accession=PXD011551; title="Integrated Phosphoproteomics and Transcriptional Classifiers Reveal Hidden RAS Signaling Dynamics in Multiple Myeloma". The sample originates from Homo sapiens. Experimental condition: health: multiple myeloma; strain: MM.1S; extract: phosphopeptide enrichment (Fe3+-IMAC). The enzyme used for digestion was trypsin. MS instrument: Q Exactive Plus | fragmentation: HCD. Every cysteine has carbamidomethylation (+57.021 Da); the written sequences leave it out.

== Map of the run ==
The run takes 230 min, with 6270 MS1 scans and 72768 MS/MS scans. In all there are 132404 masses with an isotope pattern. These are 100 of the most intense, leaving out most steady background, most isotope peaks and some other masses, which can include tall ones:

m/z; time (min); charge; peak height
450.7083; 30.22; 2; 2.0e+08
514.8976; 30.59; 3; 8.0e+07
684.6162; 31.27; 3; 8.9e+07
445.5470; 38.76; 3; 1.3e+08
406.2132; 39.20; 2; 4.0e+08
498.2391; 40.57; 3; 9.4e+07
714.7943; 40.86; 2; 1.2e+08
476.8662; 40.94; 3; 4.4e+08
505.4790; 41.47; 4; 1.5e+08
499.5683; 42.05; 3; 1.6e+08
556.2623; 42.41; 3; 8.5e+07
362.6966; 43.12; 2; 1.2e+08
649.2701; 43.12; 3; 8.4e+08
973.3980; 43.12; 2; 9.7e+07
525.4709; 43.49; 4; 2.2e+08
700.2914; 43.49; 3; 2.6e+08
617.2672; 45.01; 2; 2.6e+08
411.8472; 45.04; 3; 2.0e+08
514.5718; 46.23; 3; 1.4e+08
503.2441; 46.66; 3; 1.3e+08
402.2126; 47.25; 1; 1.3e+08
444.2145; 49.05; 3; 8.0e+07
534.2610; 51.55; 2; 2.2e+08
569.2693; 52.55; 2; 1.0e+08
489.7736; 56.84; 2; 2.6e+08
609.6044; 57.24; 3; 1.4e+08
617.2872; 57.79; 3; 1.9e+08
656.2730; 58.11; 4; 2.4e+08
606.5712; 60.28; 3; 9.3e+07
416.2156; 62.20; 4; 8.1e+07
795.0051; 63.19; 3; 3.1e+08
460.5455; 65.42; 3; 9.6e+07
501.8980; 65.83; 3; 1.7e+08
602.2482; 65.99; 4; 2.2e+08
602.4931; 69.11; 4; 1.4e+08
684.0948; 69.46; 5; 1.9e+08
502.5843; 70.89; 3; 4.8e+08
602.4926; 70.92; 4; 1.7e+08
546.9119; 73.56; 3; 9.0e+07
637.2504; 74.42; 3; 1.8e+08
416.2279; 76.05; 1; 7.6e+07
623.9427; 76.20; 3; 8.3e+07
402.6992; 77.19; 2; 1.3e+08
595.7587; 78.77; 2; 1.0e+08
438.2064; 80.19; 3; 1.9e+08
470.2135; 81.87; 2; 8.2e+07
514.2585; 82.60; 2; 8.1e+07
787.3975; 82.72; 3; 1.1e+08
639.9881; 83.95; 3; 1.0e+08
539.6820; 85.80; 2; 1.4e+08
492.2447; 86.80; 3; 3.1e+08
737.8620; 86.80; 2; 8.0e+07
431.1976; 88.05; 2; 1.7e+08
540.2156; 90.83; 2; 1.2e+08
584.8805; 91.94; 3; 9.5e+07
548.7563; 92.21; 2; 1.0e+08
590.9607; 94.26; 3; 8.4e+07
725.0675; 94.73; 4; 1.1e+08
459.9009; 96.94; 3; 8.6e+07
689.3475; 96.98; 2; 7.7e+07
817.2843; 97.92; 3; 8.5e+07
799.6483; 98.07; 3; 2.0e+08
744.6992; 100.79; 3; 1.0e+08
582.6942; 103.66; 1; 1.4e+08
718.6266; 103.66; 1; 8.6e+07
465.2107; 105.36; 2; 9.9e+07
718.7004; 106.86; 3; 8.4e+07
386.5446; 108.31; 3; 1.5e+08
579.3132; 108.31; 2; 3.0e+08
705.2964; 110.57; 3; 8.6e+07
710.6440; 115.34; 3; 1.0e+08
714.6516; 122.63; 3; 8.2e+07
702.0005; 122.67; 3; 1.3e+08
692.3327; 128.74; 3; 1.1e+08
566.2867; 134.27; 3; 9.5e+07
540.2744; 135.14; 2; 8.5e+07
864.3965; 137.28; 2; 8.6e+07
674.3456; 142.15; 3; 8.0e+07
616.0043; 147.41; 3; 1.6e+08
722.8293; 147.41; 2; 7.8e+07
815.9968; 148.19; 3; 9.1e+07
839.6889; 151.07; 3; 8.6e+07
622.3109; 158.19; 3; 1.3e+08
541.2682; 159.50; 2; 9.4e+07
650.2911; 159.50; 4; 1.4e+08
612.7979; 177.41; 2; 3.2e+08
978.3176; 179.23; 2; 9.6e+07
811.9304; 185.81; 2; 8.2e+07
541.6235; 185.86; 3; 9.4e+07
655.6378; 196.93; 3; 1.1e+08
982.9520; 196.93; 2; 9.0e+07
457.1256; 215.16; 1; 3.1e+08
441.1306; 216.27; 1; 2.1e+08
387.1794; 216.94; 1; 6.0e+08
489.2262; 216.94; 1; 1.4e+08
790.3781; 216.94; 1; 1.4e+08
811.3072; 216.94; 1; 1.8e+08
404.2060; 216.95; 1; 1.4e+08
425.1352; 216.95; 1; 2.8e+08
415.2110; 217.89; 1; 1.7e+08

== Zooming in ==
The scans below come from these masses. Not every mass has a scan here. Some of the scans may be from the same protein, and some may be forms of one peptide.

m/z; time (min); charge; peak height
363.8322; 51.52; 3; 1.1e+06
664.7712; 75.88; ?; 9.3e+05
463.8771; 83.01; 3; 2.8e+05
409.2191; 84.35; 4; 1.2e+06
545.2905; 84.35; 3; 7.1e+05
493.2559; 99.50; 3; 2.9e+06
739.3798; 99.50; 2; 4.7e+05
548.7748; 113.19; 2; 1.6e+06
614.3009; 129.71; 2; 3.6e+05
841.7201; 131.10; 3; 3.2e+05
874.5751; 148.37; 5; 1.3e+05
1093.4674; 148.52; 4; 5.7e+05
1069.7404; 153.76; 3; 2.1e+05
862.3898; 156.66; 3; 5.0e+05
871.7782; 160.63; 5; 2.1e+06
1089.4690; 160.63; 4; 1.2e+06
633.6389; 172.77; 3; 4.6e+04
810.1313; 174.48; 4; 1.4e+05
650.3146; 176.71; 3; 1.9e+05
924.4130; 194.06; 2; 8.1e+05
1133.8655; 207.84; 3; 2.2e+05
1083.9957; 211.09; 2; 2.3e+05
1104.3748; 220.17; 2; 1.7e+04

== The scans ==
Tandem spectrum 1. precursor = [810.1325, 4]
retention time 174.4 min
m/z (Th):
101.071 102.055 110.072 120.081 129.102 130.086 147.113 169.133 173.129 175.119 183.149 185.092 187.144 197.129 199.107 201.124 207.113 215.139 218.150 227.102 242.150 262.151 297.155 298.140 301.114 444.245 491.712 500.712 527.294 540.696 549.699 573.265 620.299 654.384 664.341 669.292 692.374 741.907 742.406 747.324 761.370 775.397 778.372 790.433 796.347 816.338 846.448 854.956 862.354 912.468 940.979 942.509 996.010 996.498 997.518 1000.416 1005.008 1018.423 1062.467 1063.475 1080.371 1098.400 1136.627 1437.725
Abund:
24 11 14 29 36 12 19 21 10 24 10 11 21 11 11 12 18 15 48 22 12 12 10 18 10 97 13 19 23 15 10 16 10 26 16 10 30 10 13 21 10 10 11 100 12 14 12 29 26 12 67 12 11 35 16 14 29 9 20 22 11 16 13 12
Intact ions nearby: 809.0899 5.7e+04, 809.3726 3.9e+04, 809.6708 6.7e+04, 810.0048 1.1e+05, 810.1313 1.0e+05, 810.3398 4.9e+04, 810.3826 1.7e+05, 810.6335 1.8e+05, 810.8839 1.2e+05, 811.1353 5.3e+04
Peak assignments: 147.113: y1 +K | 218.150: y2 +A | 444.245: y4 +PE | 654.384: y6 +PL | 692.374: y12++ | 741.907: y13++ +V | 790.433: y14++ +P | 527.294: y14+++ | 854.956: y15++ +E | 912.468: y16++ +D | 940.979: y17++ +G | 1005.008: y18++ +Q | 775.397: y21+++ +TTI | 129.102: y1-H2O | 130.086: y1-NH3 | 201.124: y2-NH3 | 846.448: y15-NH3++ | 996.010: y18-H2O++ | 996.498: y18-NH3++ | 816.338: b7-H3PO4 | 1018.423: b9-H3PO4 | 1098.400: b9-H2O | 549.699: b9-H2O++ | 169.133: internal PV-CO | 187.144: internal LT-CO | 197.129: internal PV | 199.107: internal EP-CO | 215.139: internal LT | 227.102: internal EP | 242.150: internal IQ | 298.140: internal PEA | 301.114: internal QGD | 101.071: immonium Q | 102.055: immonium E | 110.072: immonium H | 120.081: immonium F | 742.406: y13++ M+1
Putative peptide: S[+79.9663]FSM[+15.9949]HDLTTIQGDEPVGQRPYQPLPEAK
Confidence in the match: 50%
Alternatives: SFS[+79.9663]M[+15.9949]HDLTTIQGDEPVGQRPYQPLPEAK (prob. 35%); something unlisted (prob. 15%)
Source protein: Receptor expression-enhancing protein 3 (REEP3, Q6NUK4)

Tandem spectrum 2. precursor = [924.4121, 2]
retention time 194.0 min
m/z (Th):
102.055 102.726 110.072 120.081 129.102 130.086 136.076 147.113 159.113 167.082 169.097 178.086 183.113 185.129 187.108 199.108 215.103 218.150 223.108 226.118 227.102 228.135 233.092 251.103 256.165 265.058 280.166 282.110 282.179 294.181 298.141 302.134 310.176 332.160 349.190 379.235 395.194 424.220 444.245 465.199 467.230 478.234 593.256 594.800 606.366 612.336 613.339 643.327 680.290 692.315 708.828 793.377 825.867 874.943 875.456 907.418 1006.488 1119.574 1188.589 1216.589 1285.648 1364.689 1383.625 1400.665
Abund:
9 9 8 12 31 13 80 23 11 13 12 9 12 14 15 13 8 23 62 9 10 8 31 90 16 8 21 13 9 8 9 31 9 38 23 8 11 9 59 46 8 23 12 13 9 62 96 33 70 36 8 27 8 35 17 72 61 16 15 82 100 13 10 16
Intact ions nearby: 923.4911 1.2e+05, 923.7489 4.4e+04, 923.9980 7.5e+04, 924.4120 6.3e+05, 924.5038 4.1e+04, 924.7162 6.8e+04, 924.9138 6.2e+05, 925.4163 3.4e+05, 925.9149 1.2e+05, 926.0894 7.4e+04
Peak assignments: 147.113: y1 +K | 218.150: y2 +A | 349.190: y3 +M | 478.234: y4 +E | 593.256: y5 +D | 680.290: y6 +S | 793.377: y7 +I | 907.418: y8 +N | 1006.488: y9 +V | 1119.574: y10 +I | 1383.625: y12 +PS[+79.9663] | 692.315: y12++ | 251.103: b2 +YS | 465.199: b4 +VD | 129.102: y1-H2O | 130.086: y1-NH3 | 1188.589: y11-H3PO4 | 594.800: y11-H3PO4++ | 1285.648: y12-H3PO4 | 643.327: y12-H3PO4++ | 1400.665: y13-H3PO4 | 233.092: b2-H2O | 332.160: b3-H2O | 223.108: a2 | 159.113: internal SV-CO | 169.097: internal SV-H2O | 187.108: internal SV | 215.103: internal VD | 228.135: internal NI | 265.058: internal PS[+79.9663] | 302.134: internal SVD | 102.055: immonium E | 136.076: immonium Y
Putative peptide: YSVDPS[+79.9663]IVNISDEMAK
Confidence in the match: 99%
Alternatives: none in contention
Source protein: Isoform 6 of Sodium bicarbonate cotransporter 3 (SLC4A7, Q9Y6M7-6) (or a close relative)

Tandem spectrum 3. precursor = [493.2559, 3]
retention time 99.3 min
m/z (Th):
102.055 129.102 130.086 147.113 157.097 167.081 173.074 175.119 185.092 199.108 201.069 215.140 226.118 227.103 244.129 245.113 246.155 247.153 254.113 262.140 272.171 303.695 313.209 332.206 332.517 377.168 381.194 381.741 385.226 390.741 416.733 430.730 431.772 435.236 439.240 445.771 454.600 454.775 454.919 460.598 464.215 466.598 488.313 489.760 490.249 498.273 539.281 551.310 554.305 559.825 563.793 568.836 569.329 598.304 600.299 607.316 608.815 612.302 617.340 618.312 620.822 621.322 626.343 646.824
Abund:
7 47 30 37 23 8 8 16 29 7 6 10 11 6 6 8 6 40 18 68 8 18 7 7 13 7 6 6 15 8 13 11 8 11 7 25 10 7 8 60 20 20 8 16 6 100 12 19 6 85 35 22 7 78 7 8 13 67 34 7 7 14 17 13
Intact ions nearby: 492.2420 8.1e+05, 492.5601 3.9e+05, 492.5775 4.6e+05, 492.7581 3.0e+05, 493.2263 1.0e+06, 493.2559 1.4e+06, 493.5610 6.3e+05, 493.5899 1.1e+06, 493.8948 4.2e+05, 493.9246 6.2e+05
Peak assignments: 147.113: y1 +K | 262.140: y2 +D | 377.168: y3 +D | 490.249: y4 +L | 618.312: y5 +Q | 313.209: b2 +RR | 381.194: b6++ | 430.730: b7++ +V | 608.815: b10++ +QLD | 129.102: y1-H2O | 130.086: y1-NH3 | 244.129: y2-H2O | 245.113: y2-NH3 | 600.299: y5-H2O | 435.236: y8-H2O++ | 247.153: b4-H3PO4++ | 303.695: b5-H3PO4++ | 332.206: b6-H3PO4++ | 381.741: b7-H3PO4++ | 445.771: b8-H3PO4++ | 559.825: b10-H3PO4++ | 617.340: b11-H3PO4++ | 460.598: precursor-H3PO4+++ | 157.097: internal GV
Putative peptide: RRPT[+79.9663]LGVQLDDK
Confidence in the match: 99%
Alternatives: none in contention
Source protein: THO complex subunit 5 (THOC5, Q13769)

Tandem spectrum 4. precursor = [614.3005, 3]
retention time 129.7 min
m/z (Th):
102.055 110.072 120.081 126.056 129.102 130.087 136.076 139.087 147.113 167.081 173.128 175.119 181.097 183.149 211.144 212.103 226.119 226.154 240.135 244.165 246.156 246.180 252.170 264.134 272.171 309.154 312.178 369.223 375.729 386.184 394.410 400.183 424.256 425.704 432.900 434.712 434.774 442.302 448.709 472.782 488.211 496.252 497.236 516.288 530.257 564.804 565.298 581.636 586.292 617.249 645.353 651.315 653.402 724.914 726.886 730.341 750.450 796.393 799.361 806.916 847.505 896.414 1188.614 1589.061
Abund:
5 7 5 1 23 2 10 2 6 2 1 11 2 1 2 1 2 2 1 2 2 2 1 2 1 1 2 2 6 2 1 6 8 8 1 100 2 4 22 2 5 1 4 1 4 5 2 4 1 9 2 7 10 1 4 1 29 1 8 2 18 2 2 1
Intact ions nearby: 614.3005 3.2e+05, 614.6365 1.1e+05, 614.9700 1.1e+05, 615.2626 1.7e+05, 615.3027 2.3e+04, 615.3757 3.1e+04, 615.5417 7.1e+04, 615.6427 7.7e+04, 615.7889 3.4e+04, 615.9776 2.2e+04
Peak assignments: 147.113: y1 +K | 246.180: y2 +V | 173.128: y3++ +V | 442.302: y4 +P | 653.402: y6 +PN | 750.450: y7 +P | 375.729: y7++ | 847.505: y8 +P | 424.256: y8++ | 472.782: y9++ +P | 488.211: b4 | 617.249: b5 +E | 730.341: b6 +I | 129.102: y1-H2O | 130.087: y1-NH3 | 799.361: b7-H3PO4 | 400.183: b7-H3PO4++ | 896.414: b8-H3PO4 | 448.709: b8-H3PO4++ | 497.236: b9-H3PO4++ | 651.315: b12-H3PO4++ | 581.636: precursor-H3PO4+++ | 309.154: internal PPN | 102.055: immonium E
Putative peptide: SREDEIS[+79.9663]PPPPNPVVK
Confidence in the match: 99%
Alternatives: none in contention
Source protein: cAMP-dependent protein kinase type I-alpha regulatory subunit (PRKAR1A, P10644)

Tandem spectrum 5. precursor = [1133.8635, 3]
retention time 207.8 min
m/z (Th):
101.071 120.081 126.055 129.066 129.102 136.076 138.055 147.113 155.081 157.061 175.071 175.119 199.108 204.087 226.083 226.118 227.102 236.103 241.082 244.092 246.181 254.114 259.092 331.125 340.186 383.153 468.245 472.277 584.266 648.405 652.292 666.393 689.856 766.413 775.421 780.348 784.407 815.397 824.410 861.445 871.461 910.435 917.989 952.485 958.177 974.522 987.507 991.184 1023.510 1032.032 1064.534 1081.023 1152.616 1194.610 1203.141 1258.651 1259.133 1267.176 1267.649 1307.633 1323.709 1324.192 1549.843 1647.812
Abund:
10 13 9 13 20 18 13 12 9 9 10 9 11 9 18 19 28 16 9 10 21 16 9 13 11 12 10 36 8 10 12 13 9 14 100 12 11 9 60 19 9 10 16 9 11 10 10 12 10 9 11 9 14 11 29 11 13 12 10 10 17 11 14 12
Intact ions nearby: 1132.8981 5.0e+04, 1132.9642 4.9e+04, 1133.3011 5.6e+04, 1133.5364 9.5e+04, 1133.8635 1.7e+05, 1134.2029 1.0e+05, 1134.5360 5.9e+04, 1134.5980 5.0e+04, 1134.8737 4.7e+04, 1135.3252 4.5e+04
Peak assignments: 147.113: y1 +K | 246.181: y2 +V | 472.277: y4 +PE | 689.856: y12++ | 1647.812: y15 +PGD | 824.410: y15++ | 910.435: y17++ +GD | 1023.510: y19++ +IL | 1081.023: y20++ +D | 175.071: b2 +SS | 129.102: y1-H2O | 1549.843: y15-H3PO4 | 775.421: y15-H3PO4++ | 815.397: y15-H2O++ | 861.445: y17-H3PO4++ | 917.989: y18-H3PO4++ | 974.522: y19-H3PO4++ | 1032.032: y20-H3PO4++ | 1203.141: y23-H3PO4++ | 1267.176: y24-H3PO4++ | 1307.633: y24-NH3++ | 1323.709: y25-H3PO4++ | 157.061: b2-H2O | 244.092: b3-H2O | 331.125: b4-H3PO4 | 155.081: internal PG | 199.108: internal PE-CO | 227.102: internal PE | 340.186: internal PEL | 468.245: internal PELQ | 584.266: internal PGDKAD | 101.071: immonium Q
Putative peptide: SSSS[+79.9663]PELQTLQDILGDPGDKADVGRLS[+79.9663]PEVK selected as M+1
Confidence in the match: 60%
Alternatives: SSS[+79.9663]SPELQTLQDILGDPGDKADVGRLS[+79.9663]PEVK selected as M+1 (prob. 25%); SS[+79.9663]SSPELQTLQDILGDPGDKADVGRLS[+79.9663]PEVK selected as M+1 (prob. 5%); S[+79.9663]SSSPELQTLQDILGDPGDKADVGRLS[+79.9663]PEVK selected as M+1 (prob. 5%)
Source protein: Tuberin (TSC2, P49815)

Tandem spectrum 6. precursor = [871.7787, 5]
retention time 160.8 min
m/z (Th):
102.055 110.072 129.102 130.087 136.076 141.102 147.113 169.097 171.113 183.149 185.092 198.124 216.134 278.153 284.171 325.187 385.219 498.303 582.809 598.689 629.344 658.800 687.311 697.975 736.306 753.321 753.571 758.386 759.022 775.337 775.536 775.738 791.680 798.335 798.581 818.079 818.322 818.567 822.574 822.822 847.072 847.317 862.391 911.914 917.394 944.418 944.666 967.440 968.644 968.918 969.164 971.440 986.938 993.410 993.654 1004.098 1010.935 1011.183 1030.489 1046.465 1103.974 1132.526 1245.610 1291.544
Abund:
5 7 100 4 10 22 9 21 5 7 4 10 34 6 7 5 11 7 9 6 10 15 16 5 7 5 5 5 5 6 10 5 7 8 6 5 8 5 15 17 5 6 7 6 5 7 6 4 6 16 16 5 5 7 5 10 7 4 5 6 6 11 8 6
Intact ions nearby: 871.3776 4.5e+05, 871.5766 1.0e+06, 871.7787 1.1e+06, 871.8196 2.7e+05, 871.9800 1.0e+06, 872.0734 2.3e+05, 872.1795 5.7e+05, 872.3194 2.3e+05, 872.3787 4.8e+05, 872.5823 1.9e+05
Peak assignments: 147.113: y1 +K | 284.171: y2 +H | 385.219: y3 +T | 498.303: y4 +L | 629.344: y5 +M | 758.386: y6 +E | 736.306: y12++ | 216.134: b2 +SK | 1132.526: b12 | 1245.610: b13 +I | 129.102: y1-H2O | 130.087: y1-NH3 | 658.800: y11-H3PO4++ | 687.311: y12-H3PO4++ | 198.124: b2-H2O | 102.055: immonium E | 110.072: immonium H | 136.076: immonium Y
Putative peptide: SKPAPSESAGYGIPLKDGDEKT[+79.9663]DEEAEGPYS[+79.9663]DNEMLTHK selected as M+2
Confidence in the match: 85%
Alternatives: something unlisted (prob. 15%)
Source protein: Receptor expression-enhancing protein 3 (REEP3, Q6NUK4)

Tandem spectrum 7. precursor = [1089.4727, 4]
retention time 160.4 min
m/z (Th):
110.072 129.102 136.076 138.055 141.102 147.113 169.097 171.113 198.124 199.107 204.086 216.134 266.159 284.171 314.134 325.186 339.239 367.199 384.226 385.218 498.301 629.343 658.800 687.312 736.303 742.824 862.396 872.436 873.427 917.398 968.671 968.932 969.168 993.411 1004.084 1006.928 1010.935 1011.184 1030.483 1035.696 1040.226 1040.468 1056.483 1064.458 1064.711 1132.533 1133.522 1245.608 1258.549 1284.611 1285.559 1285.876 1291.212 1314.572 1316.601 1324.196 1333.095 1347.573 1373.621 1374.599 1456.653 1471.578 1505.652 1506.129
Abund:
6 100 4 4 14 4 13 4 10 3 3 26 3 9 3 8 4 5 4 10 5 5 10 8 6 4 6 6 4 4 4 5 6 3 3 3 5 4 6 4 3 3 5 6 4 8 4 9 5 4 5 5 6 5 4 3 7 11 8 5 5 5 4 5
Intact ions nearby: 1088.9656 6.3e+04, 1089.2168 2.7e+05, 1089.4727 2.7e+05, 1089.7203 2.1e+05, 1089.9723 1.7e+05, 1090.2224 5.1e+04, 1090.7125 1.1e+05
Peak assignments: 147.113: y1 +K | 284.171: y2 +H | 385.218: y3 +T | 498.301: y4 +L | 629.343: y5 +M | 872.436: y7 +NE | 1471.578: y12 | 736.303: y12++ | 1347.573: y36+++ | 216.134: b2 +SK | 384.226: b4 +PA | 1132.533: b12 | 1245.608: b13 +I | 1285.876: b35+++ | 129.102: y1-H2O | 266.159: y2-H2O | 1056.483: y9-H3PO4 | 1316.601: y11-H3PO4 | 658.800: y11-H3PO4++ | 1373.621: y12-H3PO4 | 687.312: y12-H3PO4++ | 1505.652: y26-H3PO4++ | 198.124: b2-H2O | 199.107: b2-NH3 | 367.199: b4-NH3 | 1333.095: b25-NH3++ | 1064.458: precursor-H3PO4++++ | 141.102: internal PA-CO | 169.097: internal PA | 171.113: internal GI | 314.134: internal PSE | 339.239: internal PLK | 110.072: immonium H | 136.076: immonium Y | 1064.711: precursor-H3PO4++++ M+1
Putative peptide: SKPAPSESAGYGIPLKDGDEKT[+79.9663]DEEAEGPYS[+79.9663]DNEMLTHK selected as M+2
Confidence in the match: 85%
Alternatives: something unlisted (prob. 15%)
Source protein: Receptor expression-enhancing protein 3 (REEP3, Q6NUK4)

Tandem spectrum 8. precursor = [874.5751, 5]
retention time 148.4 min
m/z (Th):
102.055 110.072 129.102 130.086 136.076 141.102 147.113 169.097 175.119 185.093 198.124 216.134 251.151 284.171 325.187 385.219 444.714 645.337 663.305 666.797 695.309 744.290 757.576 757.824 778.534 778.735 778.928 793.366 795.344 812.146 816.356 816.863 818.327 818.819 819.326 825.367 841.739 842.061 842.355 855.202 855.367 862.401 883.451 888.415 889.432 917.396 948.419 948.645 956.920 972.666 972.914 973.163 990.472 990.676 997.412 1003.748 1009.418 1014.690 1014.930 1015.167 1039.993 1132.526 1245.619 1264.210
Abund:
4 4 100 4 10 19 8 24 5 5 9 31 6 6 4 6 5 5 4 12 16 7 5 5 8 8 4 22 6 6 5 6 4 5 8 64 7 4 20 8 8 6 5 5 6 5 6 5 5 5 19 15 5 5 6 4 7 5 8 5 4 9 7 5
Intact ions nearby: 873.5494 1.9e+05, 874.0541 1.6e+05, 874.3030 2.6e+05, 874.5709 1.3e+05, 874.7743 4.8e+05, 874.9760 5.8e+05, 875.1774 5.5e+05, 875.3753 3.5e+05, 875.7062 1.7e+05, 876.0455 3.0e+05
Peak assignments: 147.113: y1 +K | 284.171: y2 +H | 385.219: y3 +T | 645.337: y5 +M[+15.9949]L | 888.415: y7 +NE | 444.714: y7++ | 744.290: y12++ | 216.134: b2 +SK | 1132.526: b12 | 1245.619: b13 +I | 129.102: y1-H2O | 130.086: y1-NH3 | 666.797: y11-H3PO4++ | 695.309: y12-H3PO4++ | 795.344: y14-H3PO4++ | 198.124: b2-H2O | 102.055: immonium E | 110.072: immonium H | 136.076: immonium Y
Putative peptide: SKPAPSESAGYGIPLKDGDEKT[+79.9663]DEEAEGPYS[+79.9663]DNEM[+15.9949]LTHK
Confidence in the match: 75%
Alternatives: SKPAPS[+79.9663]ESAGYGIPLKDGDEKTDEEAEGPYS[+79.9663]DNEM[+15.9949]LTHK (prob. 5%); SKPAPSES[+79.9663]AGYGIPLKDGDEKTDEEAEGPYS[+79.9663]DNEM[+15.9949]LTHK (prob. 5%); something unlisted (prob. 15%)
Source protein: Receptor expression-enhancing protein 3 (REEP3, Q6NUK4)

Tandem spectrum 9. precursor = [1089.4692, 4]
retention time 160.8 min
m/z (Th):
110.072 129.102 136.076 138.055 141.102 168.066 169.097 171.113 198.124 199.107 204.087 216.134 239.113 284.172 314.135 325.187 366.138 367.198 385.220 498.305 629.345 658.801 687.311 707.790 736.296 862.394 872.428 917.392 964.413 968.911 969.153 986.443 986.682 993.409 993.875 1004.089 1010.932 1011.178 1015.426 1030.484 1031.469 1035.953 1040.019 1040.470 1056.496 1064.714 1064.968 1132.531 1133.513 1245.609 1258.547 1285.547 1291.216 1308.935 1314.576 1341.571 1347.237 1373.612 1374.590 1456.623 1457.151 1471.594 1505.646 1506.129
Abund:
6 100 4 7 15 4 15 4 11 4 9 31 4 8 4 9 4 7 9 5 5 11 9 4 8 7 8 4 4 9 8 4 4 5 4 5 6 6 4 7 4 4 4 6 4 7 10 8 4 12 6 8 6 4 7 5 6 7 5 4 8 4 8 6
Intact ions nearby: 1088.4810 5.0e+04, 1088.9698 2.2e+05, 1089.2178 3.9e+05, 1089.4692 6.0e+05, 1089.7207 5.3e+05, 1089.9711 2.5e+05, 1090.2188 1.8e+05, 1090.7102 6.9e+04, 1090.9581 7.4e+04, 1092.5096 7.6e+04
Peak assignments: 284.172: y2 +HK | 385.220: y3 +T | 498.305: y4 +L | 629.345: y5 +M | 872.428: y7 +NE | 707.790: y11++ | 1471.594: y12 +G | 736.296: y12++ | 216.134: b2 +SK | 1132.531: b12 | 1245.609: b13 +I | 129.102: y1-H2O | 658.801: y11-H3PO4++ | 1373.612: y12-H3PO4 | 687.311: y12-H3PO4++ | 1505.646: y26-H3PO4++ | 198.124: b2-H2O | 199.107: b2-NH3 | 367.198: b4-NH3 | 314.135: internal PSE | 110.072: immonium H | 136.076: immonium Y
Putative peptide: SKPAPSESAGYGIPLKDGDEKT[+79.9663]DEEAEGPYS[+79.9663]DNEMLTHK selected as M+2
Confidence in the match: 85%
Alternatives: something unlisted (prob. 15%)
Source protein: Receptor expression-enhancing protein 3 (REEP3, Q6NUK4)

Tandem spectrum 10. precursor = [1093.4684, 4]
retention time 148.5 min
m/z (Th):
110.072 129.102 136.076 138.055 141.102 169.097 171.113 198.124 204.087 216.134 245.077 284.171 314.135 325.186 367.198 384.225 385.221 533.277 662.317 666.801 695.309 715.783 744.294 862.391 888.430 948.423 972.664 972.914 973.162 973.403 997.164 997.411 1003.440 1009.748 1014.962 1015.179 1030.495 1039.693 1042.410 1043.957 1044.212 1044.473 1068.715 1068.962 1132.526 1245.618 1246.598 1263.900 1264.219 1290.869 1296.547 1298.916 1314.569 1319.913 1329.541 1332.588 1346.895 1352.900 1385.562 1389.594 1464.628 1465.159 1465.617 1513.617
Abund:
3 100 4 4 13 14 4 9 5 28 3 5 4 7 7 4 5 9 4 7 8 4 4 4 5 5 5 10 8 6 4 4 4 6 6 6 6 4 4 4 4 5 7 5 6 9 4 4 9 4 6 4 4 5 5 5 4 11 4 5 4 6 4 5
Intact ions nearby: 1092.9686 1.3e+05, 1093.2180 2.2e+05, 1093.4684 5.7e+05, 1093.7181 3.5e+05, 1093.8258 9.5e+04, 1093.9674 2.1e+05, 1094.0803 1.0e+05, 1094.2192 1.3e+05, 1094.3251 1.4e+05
Peak assignments: 284.171: y2 +HK | 385.221: y3 +T | 888.430: y7 | 1003.440: y8 +D | 715.783: y11++ +PYS[+79.9663] | 744.294: y12++ +G | 1009.748: y25+++ | 1352.900: y36+++ | 216.134: b2 +SK | 384.225: b4 +PA | 1132.526: b12 | 1245.618: b13 +I | 129.102: y1-H2O | 1332.588: y11-H3PO4 | 666.801: y11-H3PO4++ | 1389.594: y12-H3PO4 | 695.309: y12-H3PO4++ | 1513.617: y26-H3PO4++ | 198.124: b2-H2O | 367.198: b4-NH3 | 314.135: internal PSE | 110.072: immonium H | 136.076: immonium Y
Putative peptide: SKPAPSESAGYGIPLKDGDEKT[+79.9663]DEEAEGPYS[+79.9663]DNEM[+15.9949]LTHK selected as M+2
Confidence in the match: 85%
Alternatives: something unlisted (prob. 15%)
Source protein: Receptor expression-enhancing protein 3 (REEP3, Q6NUK4)

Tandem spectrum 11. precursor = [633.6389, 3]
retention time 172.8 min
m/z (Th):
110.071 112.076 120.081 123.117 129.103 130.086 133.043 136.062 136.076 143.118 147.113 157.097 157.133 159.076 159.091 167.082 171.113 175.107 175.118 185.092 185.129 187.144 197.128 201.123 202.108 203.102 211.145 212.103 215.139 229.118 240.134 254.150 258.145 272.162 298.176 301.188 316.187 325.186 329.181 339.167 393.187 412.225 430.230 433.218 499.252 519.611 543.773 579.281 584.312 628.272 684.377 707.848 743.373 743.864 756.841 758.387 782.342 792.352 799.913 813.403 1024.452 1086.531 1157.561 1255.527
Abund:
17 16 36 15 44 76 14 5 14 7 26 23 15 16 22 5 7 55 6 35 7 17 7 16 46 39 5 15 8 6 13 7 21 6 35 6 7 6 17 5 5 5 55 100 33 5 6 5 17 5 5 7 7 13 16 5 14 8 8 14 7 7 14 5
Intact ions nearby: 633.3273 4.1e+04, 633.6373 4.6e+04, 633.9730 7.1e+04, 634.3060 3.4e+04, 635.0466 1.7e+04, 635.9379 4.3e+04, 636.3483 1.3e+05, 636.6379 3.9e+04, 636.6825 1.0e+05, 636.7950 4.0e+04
Peak assignments: 147.113: y1 +K | 430.230: y4 +PGE | 782.342: y7 +GKS[+79.9663] | 1255.527: y11 | 628.272: y11++ | 756.841: y14++ +SAV | 792.352: y15++ +A | 203.102: b2 +TT | 316.187: b3 +L | 129.103: y1-H2O | 130.086: y1-NH3 | 258.145: y2-H2O | 412.225: y4-H2O | 499.252: y5-H3PO4 | 813.403: y8-H3PO4 | 1086.531: y10-H3PO4 | 543.773: y10-H3PO4++ | 1157.561: y11-H3PO4 | 579.281: y11-H3PO4++ | 707.848: y14-H3PO4++ | 743.373: y15-H3PO4++ | 799.913: y16-H3PO4++ | 185.092: b2-H2O | 298.176: b3-H2O | 175.107: a2 | 143.118: internal AV-CO | 157.133: internal LA-CO | 159.076: internal AS | 171.113: internal AV | 185.129: internal LA | 187.144: internal TL-CO | 197.128: internal TL-H2O | 215.139: internal TL | 254.150: internal LAS-H2O | 272.162: internal LAS | 329.181: internal ASAV | 133.043: immonium C(cam)
Putative peptide: TTLASAVACLEGKS[+79.9663]PGEK
Confidence in the match: 99%
Alternatives: none in contention
Source protein: BRCA1-associated protein (BRAP, Q7Z569)

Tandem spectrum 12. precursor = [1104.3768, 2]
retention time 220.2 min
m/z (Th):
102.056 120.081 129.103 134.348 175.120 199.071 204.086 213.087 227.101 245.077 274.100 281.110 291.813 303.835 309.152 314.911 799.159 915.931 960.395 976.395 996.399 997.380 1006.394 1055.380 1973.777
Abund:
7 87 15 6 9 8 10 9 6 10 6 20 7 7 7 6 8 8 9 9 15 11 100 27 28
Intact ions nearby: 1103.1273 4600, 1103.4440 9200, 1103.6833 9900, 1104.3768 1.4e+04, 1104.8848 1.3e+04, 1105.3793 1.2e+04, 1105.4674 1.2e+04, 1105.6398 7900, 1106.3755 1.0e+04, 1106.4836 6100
Peak assignments: no ion series assigned
Putative peptide: no reliable match

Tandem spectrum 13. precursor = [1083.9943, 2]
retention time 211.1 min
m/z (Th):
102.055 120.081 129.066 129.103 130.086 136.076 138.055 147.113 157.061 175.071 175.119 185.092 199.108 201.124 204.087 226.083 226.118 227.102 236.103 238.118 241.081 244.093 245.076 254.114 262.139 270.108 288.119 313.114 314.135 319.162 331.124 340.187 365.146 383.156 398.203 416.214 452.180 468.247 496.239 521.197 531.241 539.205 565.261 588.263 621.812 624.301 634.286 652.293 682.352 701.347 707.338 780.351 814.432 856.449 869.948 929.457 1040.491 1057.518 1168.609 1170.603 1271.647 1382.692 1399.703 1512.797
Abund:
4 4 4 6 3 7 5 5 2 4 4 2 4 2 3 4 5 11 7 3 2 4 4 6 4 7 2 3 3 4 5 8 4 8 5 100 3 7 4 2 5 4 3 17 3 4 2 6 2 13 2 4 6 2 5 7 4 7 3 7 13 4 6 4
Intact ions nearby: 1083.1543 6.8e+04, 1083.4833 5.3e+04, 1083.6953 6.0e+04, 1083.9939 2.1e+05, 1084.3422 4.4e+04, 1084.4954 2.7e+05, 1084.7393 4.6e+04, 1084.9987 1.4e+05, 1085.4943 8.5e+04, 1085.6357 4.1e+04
Peak assignments: 147.113: y1 +K | 262.139: y2 +D | 319.162: y3 +G | 416.214: y4 +P | 531.241: y5 +D | 588.263: y6 +G | 701.347: y7 +L | 814.432: y8 +I | 929.457: y9 +D | 1057.518: y10 +Q | 1170.603: y11 +L | 1271.647: y12 +T | 1399.703: y13 +Q | 1512.797: y14 +L | 869.948: y16++ +PE | 175.071: b2 +SS | 129.103: y1-H2O | 130.086: y1-NH3 | 398.203: y4-H2O | 1382.692: y13-NH3 | 157.061: b2-H2O | 244.093: b3-H2O | 331.124: b4-H3PO4 | 199.108: internal PE-CO | 227.102: internal PE | 270.108: internal GDP | 340.187: internal PEL | 468.247: internal PELQ | 102.055: immonium E
Putative peptide: SSSS[+79.9663]PELQTLQDILGDPGDK
Confidence in the match: 60%
Alternatives: S[+79.9663]SSSPELQTLQDILGDPGDK (prob. 20%); SSS[+79.9663]SPELQTLQDILGDPGDK (prob. 15%)
Source protein: Tuberin (TSC2, P49815)

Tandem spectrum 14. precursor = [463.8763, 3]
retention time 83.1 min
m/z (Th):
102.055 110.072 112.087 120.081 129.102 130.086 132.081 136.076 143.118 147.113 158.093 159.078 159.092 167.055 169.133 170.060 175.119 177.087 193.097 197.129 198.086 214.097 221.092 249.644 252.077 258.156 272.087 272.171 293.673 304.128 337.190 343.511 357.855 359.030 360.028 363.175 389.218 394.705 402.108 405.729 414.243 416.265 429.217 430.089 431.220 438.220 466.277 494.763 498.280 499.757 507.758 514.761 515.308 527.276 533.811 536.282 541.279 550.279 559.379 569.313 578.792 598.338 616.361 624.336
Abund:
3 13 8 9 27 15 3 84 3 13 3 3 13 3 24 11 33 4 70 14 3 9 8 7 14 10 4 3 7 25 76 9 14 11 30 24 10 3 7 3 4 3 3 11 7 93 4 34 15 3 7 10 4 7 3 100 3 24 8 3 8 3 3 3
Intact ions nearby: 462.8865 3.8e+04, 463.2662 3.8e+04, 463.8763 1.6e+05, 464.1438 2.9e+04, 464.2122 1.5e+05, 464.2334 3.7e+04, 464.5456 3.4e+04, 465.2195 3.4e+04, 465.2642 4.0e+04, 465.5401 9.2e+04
Peak assignments: 175.119: y1 +R | 515.308: y4 +PSR | 258.156: y4++ | 293.673: y5++ +A | 337.190: y6++ +S | 394.705: y7++ +D | 438.220: y8++ +S | 494.763: y9++ +I | 221.092: b2 +GY | 402.108: b3 +T[+79.9663] | 158.093: y1-NH3 | 498.280: y4-NH3 | 249.644: y4-NH3++ | 569.313: y5-NH3 | 429.217: y8-H2O++ | 536.282: y10-H3PO4++ | 304.128: b3-H3PO4 | 193.097: a2 | 431.220: precursor-H3PO4+++ | 159.078: internal SA | 112.087: immonium R-NH3 | 136.076: immonium Y
Putative peptide: GYT[+79.9663]ISDSAPSRR
Confidence in the match: 99%
Alternatives: none in contention
Source protein: Tuberin (TSC2, P49815)

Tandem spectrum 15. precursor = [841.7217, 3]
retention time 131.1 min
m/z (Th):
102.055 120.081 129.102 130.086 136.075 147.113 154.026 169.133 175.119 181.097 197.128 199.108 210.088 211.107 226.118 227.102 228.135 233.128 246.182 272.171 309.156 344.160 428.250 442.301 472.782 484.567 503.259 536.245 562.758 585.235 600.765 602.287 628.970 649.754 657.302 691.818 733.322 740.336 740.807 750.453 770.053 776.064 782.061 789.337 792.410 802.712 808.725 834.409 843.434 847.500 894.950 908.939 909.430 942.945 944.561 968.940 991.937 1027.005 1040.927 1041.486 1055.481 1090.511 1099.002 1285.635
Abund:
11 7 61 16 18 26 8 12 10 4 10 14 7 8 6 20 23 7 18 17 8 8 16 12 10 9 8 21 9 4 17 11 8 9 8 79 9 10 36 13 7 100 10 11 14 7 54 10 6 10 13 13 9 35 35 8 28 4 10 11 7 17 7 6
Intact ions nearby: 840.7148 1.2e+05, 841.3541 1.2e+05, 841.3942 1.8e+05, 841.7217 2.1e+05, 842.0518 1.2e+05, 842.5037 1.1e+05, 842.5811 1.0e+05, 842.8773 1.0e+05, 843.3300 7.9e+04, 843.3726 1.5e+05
Peak assignments: 147.113: y1 +K | 246.182: y2 +V | 442.301: y4 +PV | 750.453: y7 +PPN | 847.500: y8 +P | 944.561: y9 +P | 472.782: y9++ | 602.287: b6 | 585.235: b10++ | 649.754: b11++ +E | 1040.927: b18++ | 129.102: y1-H2O | 130.086: y1-NH3 | 536.245: b10-H3PO4++ | 600.765: b11-H3PO4++ | 657.302: b12-H3PO4++ | 740.807: b13-H3PO4++ | 789.337: b14-H3PO4++ | 991.937: b18-H3PO4++ | 808.725: precursor-H3PO4+++ | 309.156: internal PPN | 503.259: internal PPPPN | 102.055: immonium E
Putative peptide: AGTRTDS[+79.9663]REDEIS[+79.9663]PPPPNPVVK selected as M+1
Confidence in the match: 80%
Alternatives: something unlisted (prob. 20%)
Source protein: cAMP-dependent protein kinase type I-alpha regulatory subunit (PRKAR1A, P10644), if the peptide is right

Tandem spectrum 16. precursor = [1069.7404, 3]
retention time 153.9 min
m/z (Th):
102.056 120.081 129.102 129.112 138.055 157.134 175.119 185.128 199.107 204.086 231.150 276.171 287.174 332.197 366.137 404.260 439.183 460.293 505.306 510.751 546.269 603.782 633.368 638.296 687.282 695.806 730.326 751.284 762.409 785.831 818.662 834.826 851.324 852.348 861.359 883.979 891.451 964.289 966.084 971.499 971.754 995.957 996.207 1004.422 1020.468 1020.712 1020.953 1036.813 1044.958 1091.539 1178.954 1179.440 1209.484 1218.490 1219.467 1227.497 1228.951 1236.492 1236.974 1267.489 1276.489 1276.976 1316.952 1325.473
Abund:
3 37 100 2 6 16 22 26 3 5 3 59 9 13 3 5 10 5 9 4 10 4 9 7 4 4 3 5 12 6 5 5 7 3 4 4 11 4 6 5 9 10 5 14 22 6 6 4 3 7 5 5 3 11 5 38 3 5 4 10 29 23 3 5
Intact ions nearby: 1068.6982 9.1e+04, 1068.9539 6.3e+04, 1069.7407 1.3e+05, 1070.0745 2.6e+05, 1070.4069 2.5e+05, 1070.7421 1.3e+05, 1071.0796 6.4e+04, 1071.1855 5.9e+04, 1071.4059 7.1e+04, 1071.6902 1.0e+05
Peak assignments: 175.119: y1 +R | 404.260: y3 +TK | 505.306: y4 +T | 633.368: y5 +Q | 762.409: y6 +E | 891.451: y7 +E | 510.751: y8++ +E | 1091.539: y9 +A | 546.269: y9++ | 603.782: y10++ +D | 687.282: y11++ +S[+79.9663] | 185.128: b2 +AL | 332.197: b3 +F | 460.293: b4 +K | 638.296: y11-H3PO4++ | 695.806: y12-H3PO4++ | 1325.473: y22-H3PO4++ | 157.134: a2 | 439.183: internal PPED | 102.056: immonium E | 120.081: immonium F | 129.112: immonium R
Putative peptide: ALFKPPEDS[+79.9663]QDDES[+79.9663]DS[+79.9663]DAEEEQTTKR
Confidence in the match: 80%
Alternatives: something unlisted (prob. 20%)
Source protein: THO complex subunit 5 (THOC5, Q13769), if the peptide is right

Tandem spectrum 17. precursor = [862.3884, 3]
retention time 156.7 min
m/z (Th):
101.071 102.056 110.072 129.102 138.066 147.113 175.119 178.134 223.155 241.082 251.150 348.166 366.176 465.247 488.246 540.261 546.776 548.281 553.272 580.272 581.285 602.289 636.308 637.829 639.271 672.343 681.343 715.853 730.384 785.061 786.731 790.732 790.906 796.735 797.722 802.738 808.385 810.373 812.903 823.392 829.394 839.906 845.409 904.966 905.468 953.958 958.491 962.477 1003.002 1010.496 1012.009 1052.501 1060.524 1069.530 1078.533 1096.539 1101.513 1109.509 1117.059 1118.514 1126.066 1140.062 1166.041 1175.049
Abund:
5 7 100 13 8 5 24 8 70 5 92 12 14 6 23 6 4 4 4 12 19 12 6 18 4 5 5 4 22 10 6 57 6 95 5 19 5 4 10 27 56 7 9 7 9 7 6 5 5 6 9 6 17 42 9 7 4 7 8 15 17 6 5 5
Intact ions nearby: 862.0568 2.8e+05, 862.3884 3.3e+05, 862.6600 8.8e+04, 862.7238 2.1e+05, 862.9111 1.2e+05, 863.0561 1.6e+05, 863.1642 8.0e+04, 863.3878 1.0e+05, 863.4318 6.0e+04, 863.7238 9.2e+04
Peak assignments: 175.119: y1 +R | 488.246: y4 +PSE | 602.289: y5 +N | 730.384: y6 +K | 845.409: y7 +D | 958.491: y8 +I | 251.150: b2 +HL | 366.176: b3 +D | 465.247: b4 +V | 580.272: b5 +D | 808.385: b7 +LD | 546.776: b9++ +RQ | 839.906: y14-H3PO4++ | 953.958: y16-H3PO4++ | 1118.514: y19-H3PO4++ | 1175.049: y20-H3PO4++ | 348.166: b3-H2O | 581.285: b10-H3PO4++ | 637.829: b11-H3PO4++ | 681.343: b12-H3PO4++ | 223.155: a2 | 829.394: precursor-H3PO4+++ | 101.071: immonium Q | 102.056: immonium E | 110.072: immonium H
Putative peptide: HLDVDLDRQS[+79.9663]LSS[+79.9663]IDKNPSER selected as M+1
Confidence in the match: 85%
Alternatives: HLDVDLDRQS[+79.9663]LS[+79.9663]SIDKNPSER selected as M+1 (prob. 15%)
Source protein: Brefeldin A-inhibited guanine nucleotide-exchange protein 2 (ARFGEF2, Q9Y6D5)

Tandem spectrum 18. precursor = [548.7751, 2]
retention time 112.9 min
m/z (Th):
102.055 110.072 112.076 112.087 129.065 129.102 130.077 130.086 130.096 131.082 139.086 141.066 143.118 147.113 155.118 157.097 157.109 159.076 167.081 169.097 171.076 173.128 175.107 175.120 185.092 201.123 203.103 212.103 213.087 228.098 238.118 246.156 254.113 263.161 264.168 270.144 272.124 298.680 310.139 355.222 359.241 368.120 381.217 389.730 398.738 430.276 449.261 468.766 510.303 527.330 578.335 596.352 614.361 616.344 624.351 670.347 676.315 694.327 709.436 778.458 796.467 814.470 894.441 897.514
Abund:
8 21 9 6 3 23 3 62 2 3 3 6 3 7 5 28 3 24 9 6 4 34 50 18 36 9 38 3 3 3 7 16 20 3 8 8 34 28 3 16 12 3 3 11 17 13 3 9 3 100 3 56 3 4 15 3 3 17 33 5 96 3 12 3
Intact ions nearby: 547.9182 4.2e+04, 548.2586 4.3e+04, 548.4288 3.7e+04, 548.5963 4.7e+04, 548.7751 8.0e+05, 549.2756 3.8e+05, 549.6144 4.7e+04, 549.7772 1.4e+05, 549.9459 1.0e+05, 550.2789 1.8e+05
Peak assignments: 175.120: y1 +R | 246.156: y2 +A | 359.241: y3 +L | 430.276: y4 +A | 527.330: y5 +P | 264.168: y5++ | 694.327: y6 +S[+79.9663] | 894.441: y8 +SI | 203.103: b2 +TT | 157.109: y1-H2O | 510.303: y5-NH3 | 596.352: y6-H3PO4 | 676.315: y6-H2O | 298.680: y6-H3PO4++ | 709.436: y7-H3PO4 | 355.222: y7-H3PO4++ | 796.467: y8-H3PO4 | 398.738: y8-H3PO4++ | 897.514: y9-H3PO4 | 449.261: y9-H3PO4++ | 185.092: b2-H2O | 272.124: b3-H2O | 175.107: a2 | 169.097: internal PA | 173.128: internal SI-CO | 201.123: internal SI | 368.120: internal SIS[+79.9663] | 112.087: immonium R-NH3
Putative peptide: TTSIS[+79.9663]PALAR
Confidence in the match: 99%
Alternatives: none in contention
Source protein: TRAF2 and NCK-interacting protein kinase (TNIK, Q9UKE5)

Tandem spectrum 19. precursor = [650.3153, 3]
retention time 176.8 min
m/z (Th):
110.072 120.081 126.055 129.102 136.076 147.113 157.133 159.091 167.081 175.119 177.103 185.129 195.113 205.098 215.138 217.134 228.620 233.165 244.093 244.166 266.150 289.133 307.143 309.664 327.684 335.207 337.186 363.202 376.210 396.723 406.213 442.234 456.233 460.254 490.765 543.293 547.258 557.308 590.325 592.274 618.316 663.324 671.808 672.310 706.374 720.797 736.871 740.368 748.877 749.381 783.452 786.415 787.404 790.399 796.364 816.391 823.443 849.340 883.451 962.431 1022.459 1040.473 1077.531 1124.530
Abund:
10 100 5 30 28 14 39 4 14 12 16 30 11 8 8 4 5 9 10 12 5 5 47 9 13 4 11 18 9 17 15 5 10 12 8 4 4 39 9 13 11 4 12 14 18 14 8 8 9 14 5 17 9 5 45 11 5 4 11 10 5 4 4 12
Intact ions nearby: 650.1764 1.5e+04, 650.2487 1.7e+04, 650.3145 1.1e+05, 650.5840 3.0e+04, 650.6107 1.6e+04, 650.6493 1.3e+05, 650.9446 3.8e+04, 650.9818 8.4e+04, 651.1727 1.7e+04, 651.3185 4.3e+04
Peak assignments: 147.113: y1 +K | 307.143: y2 +C | 406.213: y3 +V | 592.274: y5 +GE | 796.364: y7 +FG | 1124.530: y11 | 748.877: y14++ +PFK | 185.129: b2 +LA | 1040.473: b10 | 129.102: y1-H2O | 289.133: y2-H2O | 618.316: y12-NH3++ | 740.368: y14-NH3++ | 790.399: y15-H3PO4++ | 1022.459: b10-H2O | 157.133: a2 | 244.166: a3 | 177.103: internal FG-CO | 205.098: internal FG | 215.138: internal TL | 244.093: internal GGE | 120.081: immonium F | 749.381: y14++ M+1
Putative peptide: LAST[+79.9663]PFKGGTLFGGEVCK
Confidence in the match: 90%
Alternatives: LAS[+79.9663]TPFKGGTLFGGEVCK (prob. 5%)
Source protein: Lamina-associated polypeptide 2, isoform alpha (TMPO, P42166)

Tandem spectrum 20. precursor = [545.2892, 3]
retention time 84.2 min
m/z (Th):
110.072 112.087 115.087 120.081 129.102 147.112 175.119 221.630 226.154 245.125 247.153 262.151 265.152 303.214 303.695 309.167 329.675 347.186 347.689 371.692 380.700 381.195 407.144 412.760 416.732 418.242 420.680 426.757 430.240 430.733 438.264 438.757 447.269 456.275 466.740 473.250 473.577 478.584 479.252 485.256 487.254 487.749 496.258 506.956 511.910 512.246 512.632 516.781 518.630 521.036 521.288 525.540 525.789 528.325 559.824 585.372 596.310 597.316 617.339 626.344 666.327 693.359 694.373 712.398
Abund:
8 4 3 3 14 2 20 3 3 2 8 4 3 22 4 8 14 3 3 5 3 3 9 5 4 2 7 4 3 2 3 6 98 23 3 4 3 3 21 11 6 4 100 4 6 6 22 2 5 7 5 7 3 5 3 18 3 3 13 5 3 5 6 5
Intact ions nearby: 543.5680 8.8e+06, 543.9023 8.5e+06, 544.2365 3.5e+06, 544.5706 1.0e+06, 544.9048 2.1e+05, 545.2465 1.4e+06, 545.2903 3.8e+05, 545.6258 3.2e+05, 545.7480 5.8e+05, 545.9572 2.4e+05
Against scan 3, the neutral mass is about 156.10 Da heavier. The peaks in common include scan 3's b6++ and b7++. Shifted by that mass: that scan's y1 to 303.214 (y2 here), y2 to 418.242 (y3 here).
Peak assignments: 175.119: y1 +R | 303.214: y2 +K | 418.242: y3 +D | 381.195: b6++ | 430.733: b7++ +V | 666.327: b11++ | 247.153: b4-H3PO4++ | 303.695: b5-H3PO4++ | 559.824: b10-H3PO4++ | 617.339: b11-H3PO4++ | 512.632: precursor-H3PO4+++ | 112.087: immonium R-NH3
Putative peptide: RRPT[+79.9663]LGVQLDDKR
Confidence in the match: 99%
Alternatives: none in contention
Source protein: THO complex subunit 5 (THOC5, Q13769)

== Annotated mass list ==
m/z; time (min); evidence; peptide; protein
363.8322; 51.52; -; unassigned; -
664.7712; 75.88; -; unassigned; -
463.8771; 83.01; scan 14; GYT[+79.9663]ISDSAPSRR; TSC2
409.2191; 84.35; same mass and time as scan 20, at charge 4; RRPT[+79.9663]LGVQLDDKR; THOC5
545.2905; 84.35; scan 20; RRPT[+79.9663]LGVQLDDKR; THOC5
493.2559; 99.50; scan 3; RRPT[+79.9663]LGVQLDDK; THOC5
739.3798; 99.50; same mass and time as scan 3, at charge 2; RRPT[+79.9663]LGVQLDDK; THOC5
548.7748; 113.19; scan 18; TTSIS[+79.9663]PALAR; TNIK
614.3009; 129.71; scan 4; SREDEIS[+79.9663]PPPPNPVVK; PRKAR1A
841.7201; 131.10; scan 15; AGTRTDS[+79.9663]REDEIS[+79.9663]PPPPNPVVK selected as M+1 (uncertain); PRKAR1A, if the peptide is right
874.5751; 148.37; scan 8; SKPAPSESAGYGIPLKDGDEKT[+79.9663]DEEAEGPYS[+79.9663]DNEM[+15.9949]LTHK (site uncertain); REEP3
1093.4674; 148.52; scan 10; SKPAPSESAGYGIPLKDGDEKT[+79.9663]DEEAEGPYS[+79.9663]DNEM[+15.9949]LTHK selected as M+2; REEP3
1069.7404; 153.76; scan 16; ALFKPPEDS[+79.9663]QDDES[+79.9663]DS[+79.9663]DAEEEQTTKR (uncertain); THOC5, if the peptide is right
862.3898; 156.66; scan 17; HLDVDLDRQS[+79.9663]LSS[+79.9663]IDKNPSER selected as M+1 (site uncertain); ARFGEF2
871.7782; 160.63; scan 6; SKPAPSESAGYGIPLKDGDEKT[+79.9663]DEEAEGPYS[+79.9663]DNEMLTHK selected as M+2; REEP3
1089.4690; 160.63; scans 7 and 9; SKPAPSESAGYGIPLKDGDEKT[+79.9663]DEEAEGPYS[+79.9663]DNEMLTHK selected as M+2; REEP3
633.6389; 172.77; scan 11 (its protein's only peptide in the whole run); TTLASAVACLEGKS[+79.9663]PGEK; BRAP (rests on one peptide)
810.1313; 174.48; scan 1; S[+79.9663]FSM[+15.9949]HDLTTIQGDEPVGQRPYQPLPEAK (site uncertain); REEP3
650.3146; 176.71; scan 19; LAST[+79.9663]PFKGGTLFGGEVCK (site uncertain); TMPO
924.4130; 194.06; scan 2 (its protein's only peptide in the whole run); YSVDPS[+79.9663]IVNISDEMAK; SLC4A7 (or a close relative) (rests on one peptide)
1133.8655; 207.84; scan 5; SSSS[+79.9663]PELQTLQDILGDPGDKADVGRLS[+79.9663]PEVK selected as M+1 (site uncertain); TSC2
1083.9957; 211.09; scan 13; SSSS[+79.9663]PELQTLQDILGDPGDK (site uncertain); TSC2
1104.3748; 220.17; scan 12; unassigned; -

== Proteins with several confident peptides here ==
- Scans 1, 6, 7, 8, 9 and 10: 2 peptides of Receptor expression-enhancing protein 3 (REEP3, Q6NUK4). These scans cover residues 150-177 and 180-218 of its 255 residues.
- Scans 3 and 20: 2 peptides of THO complex subunit 5 (THOC5, Q13769). These scans cover residues 325-337 of its 683 residues. Scan 16 may belong here too.
- Scans 5, 13 and 14: 3 peptides of Tuberin (TSC2, P49815). These scans cover residues 1385-1415 and 1460-1471 of its 1807 residues.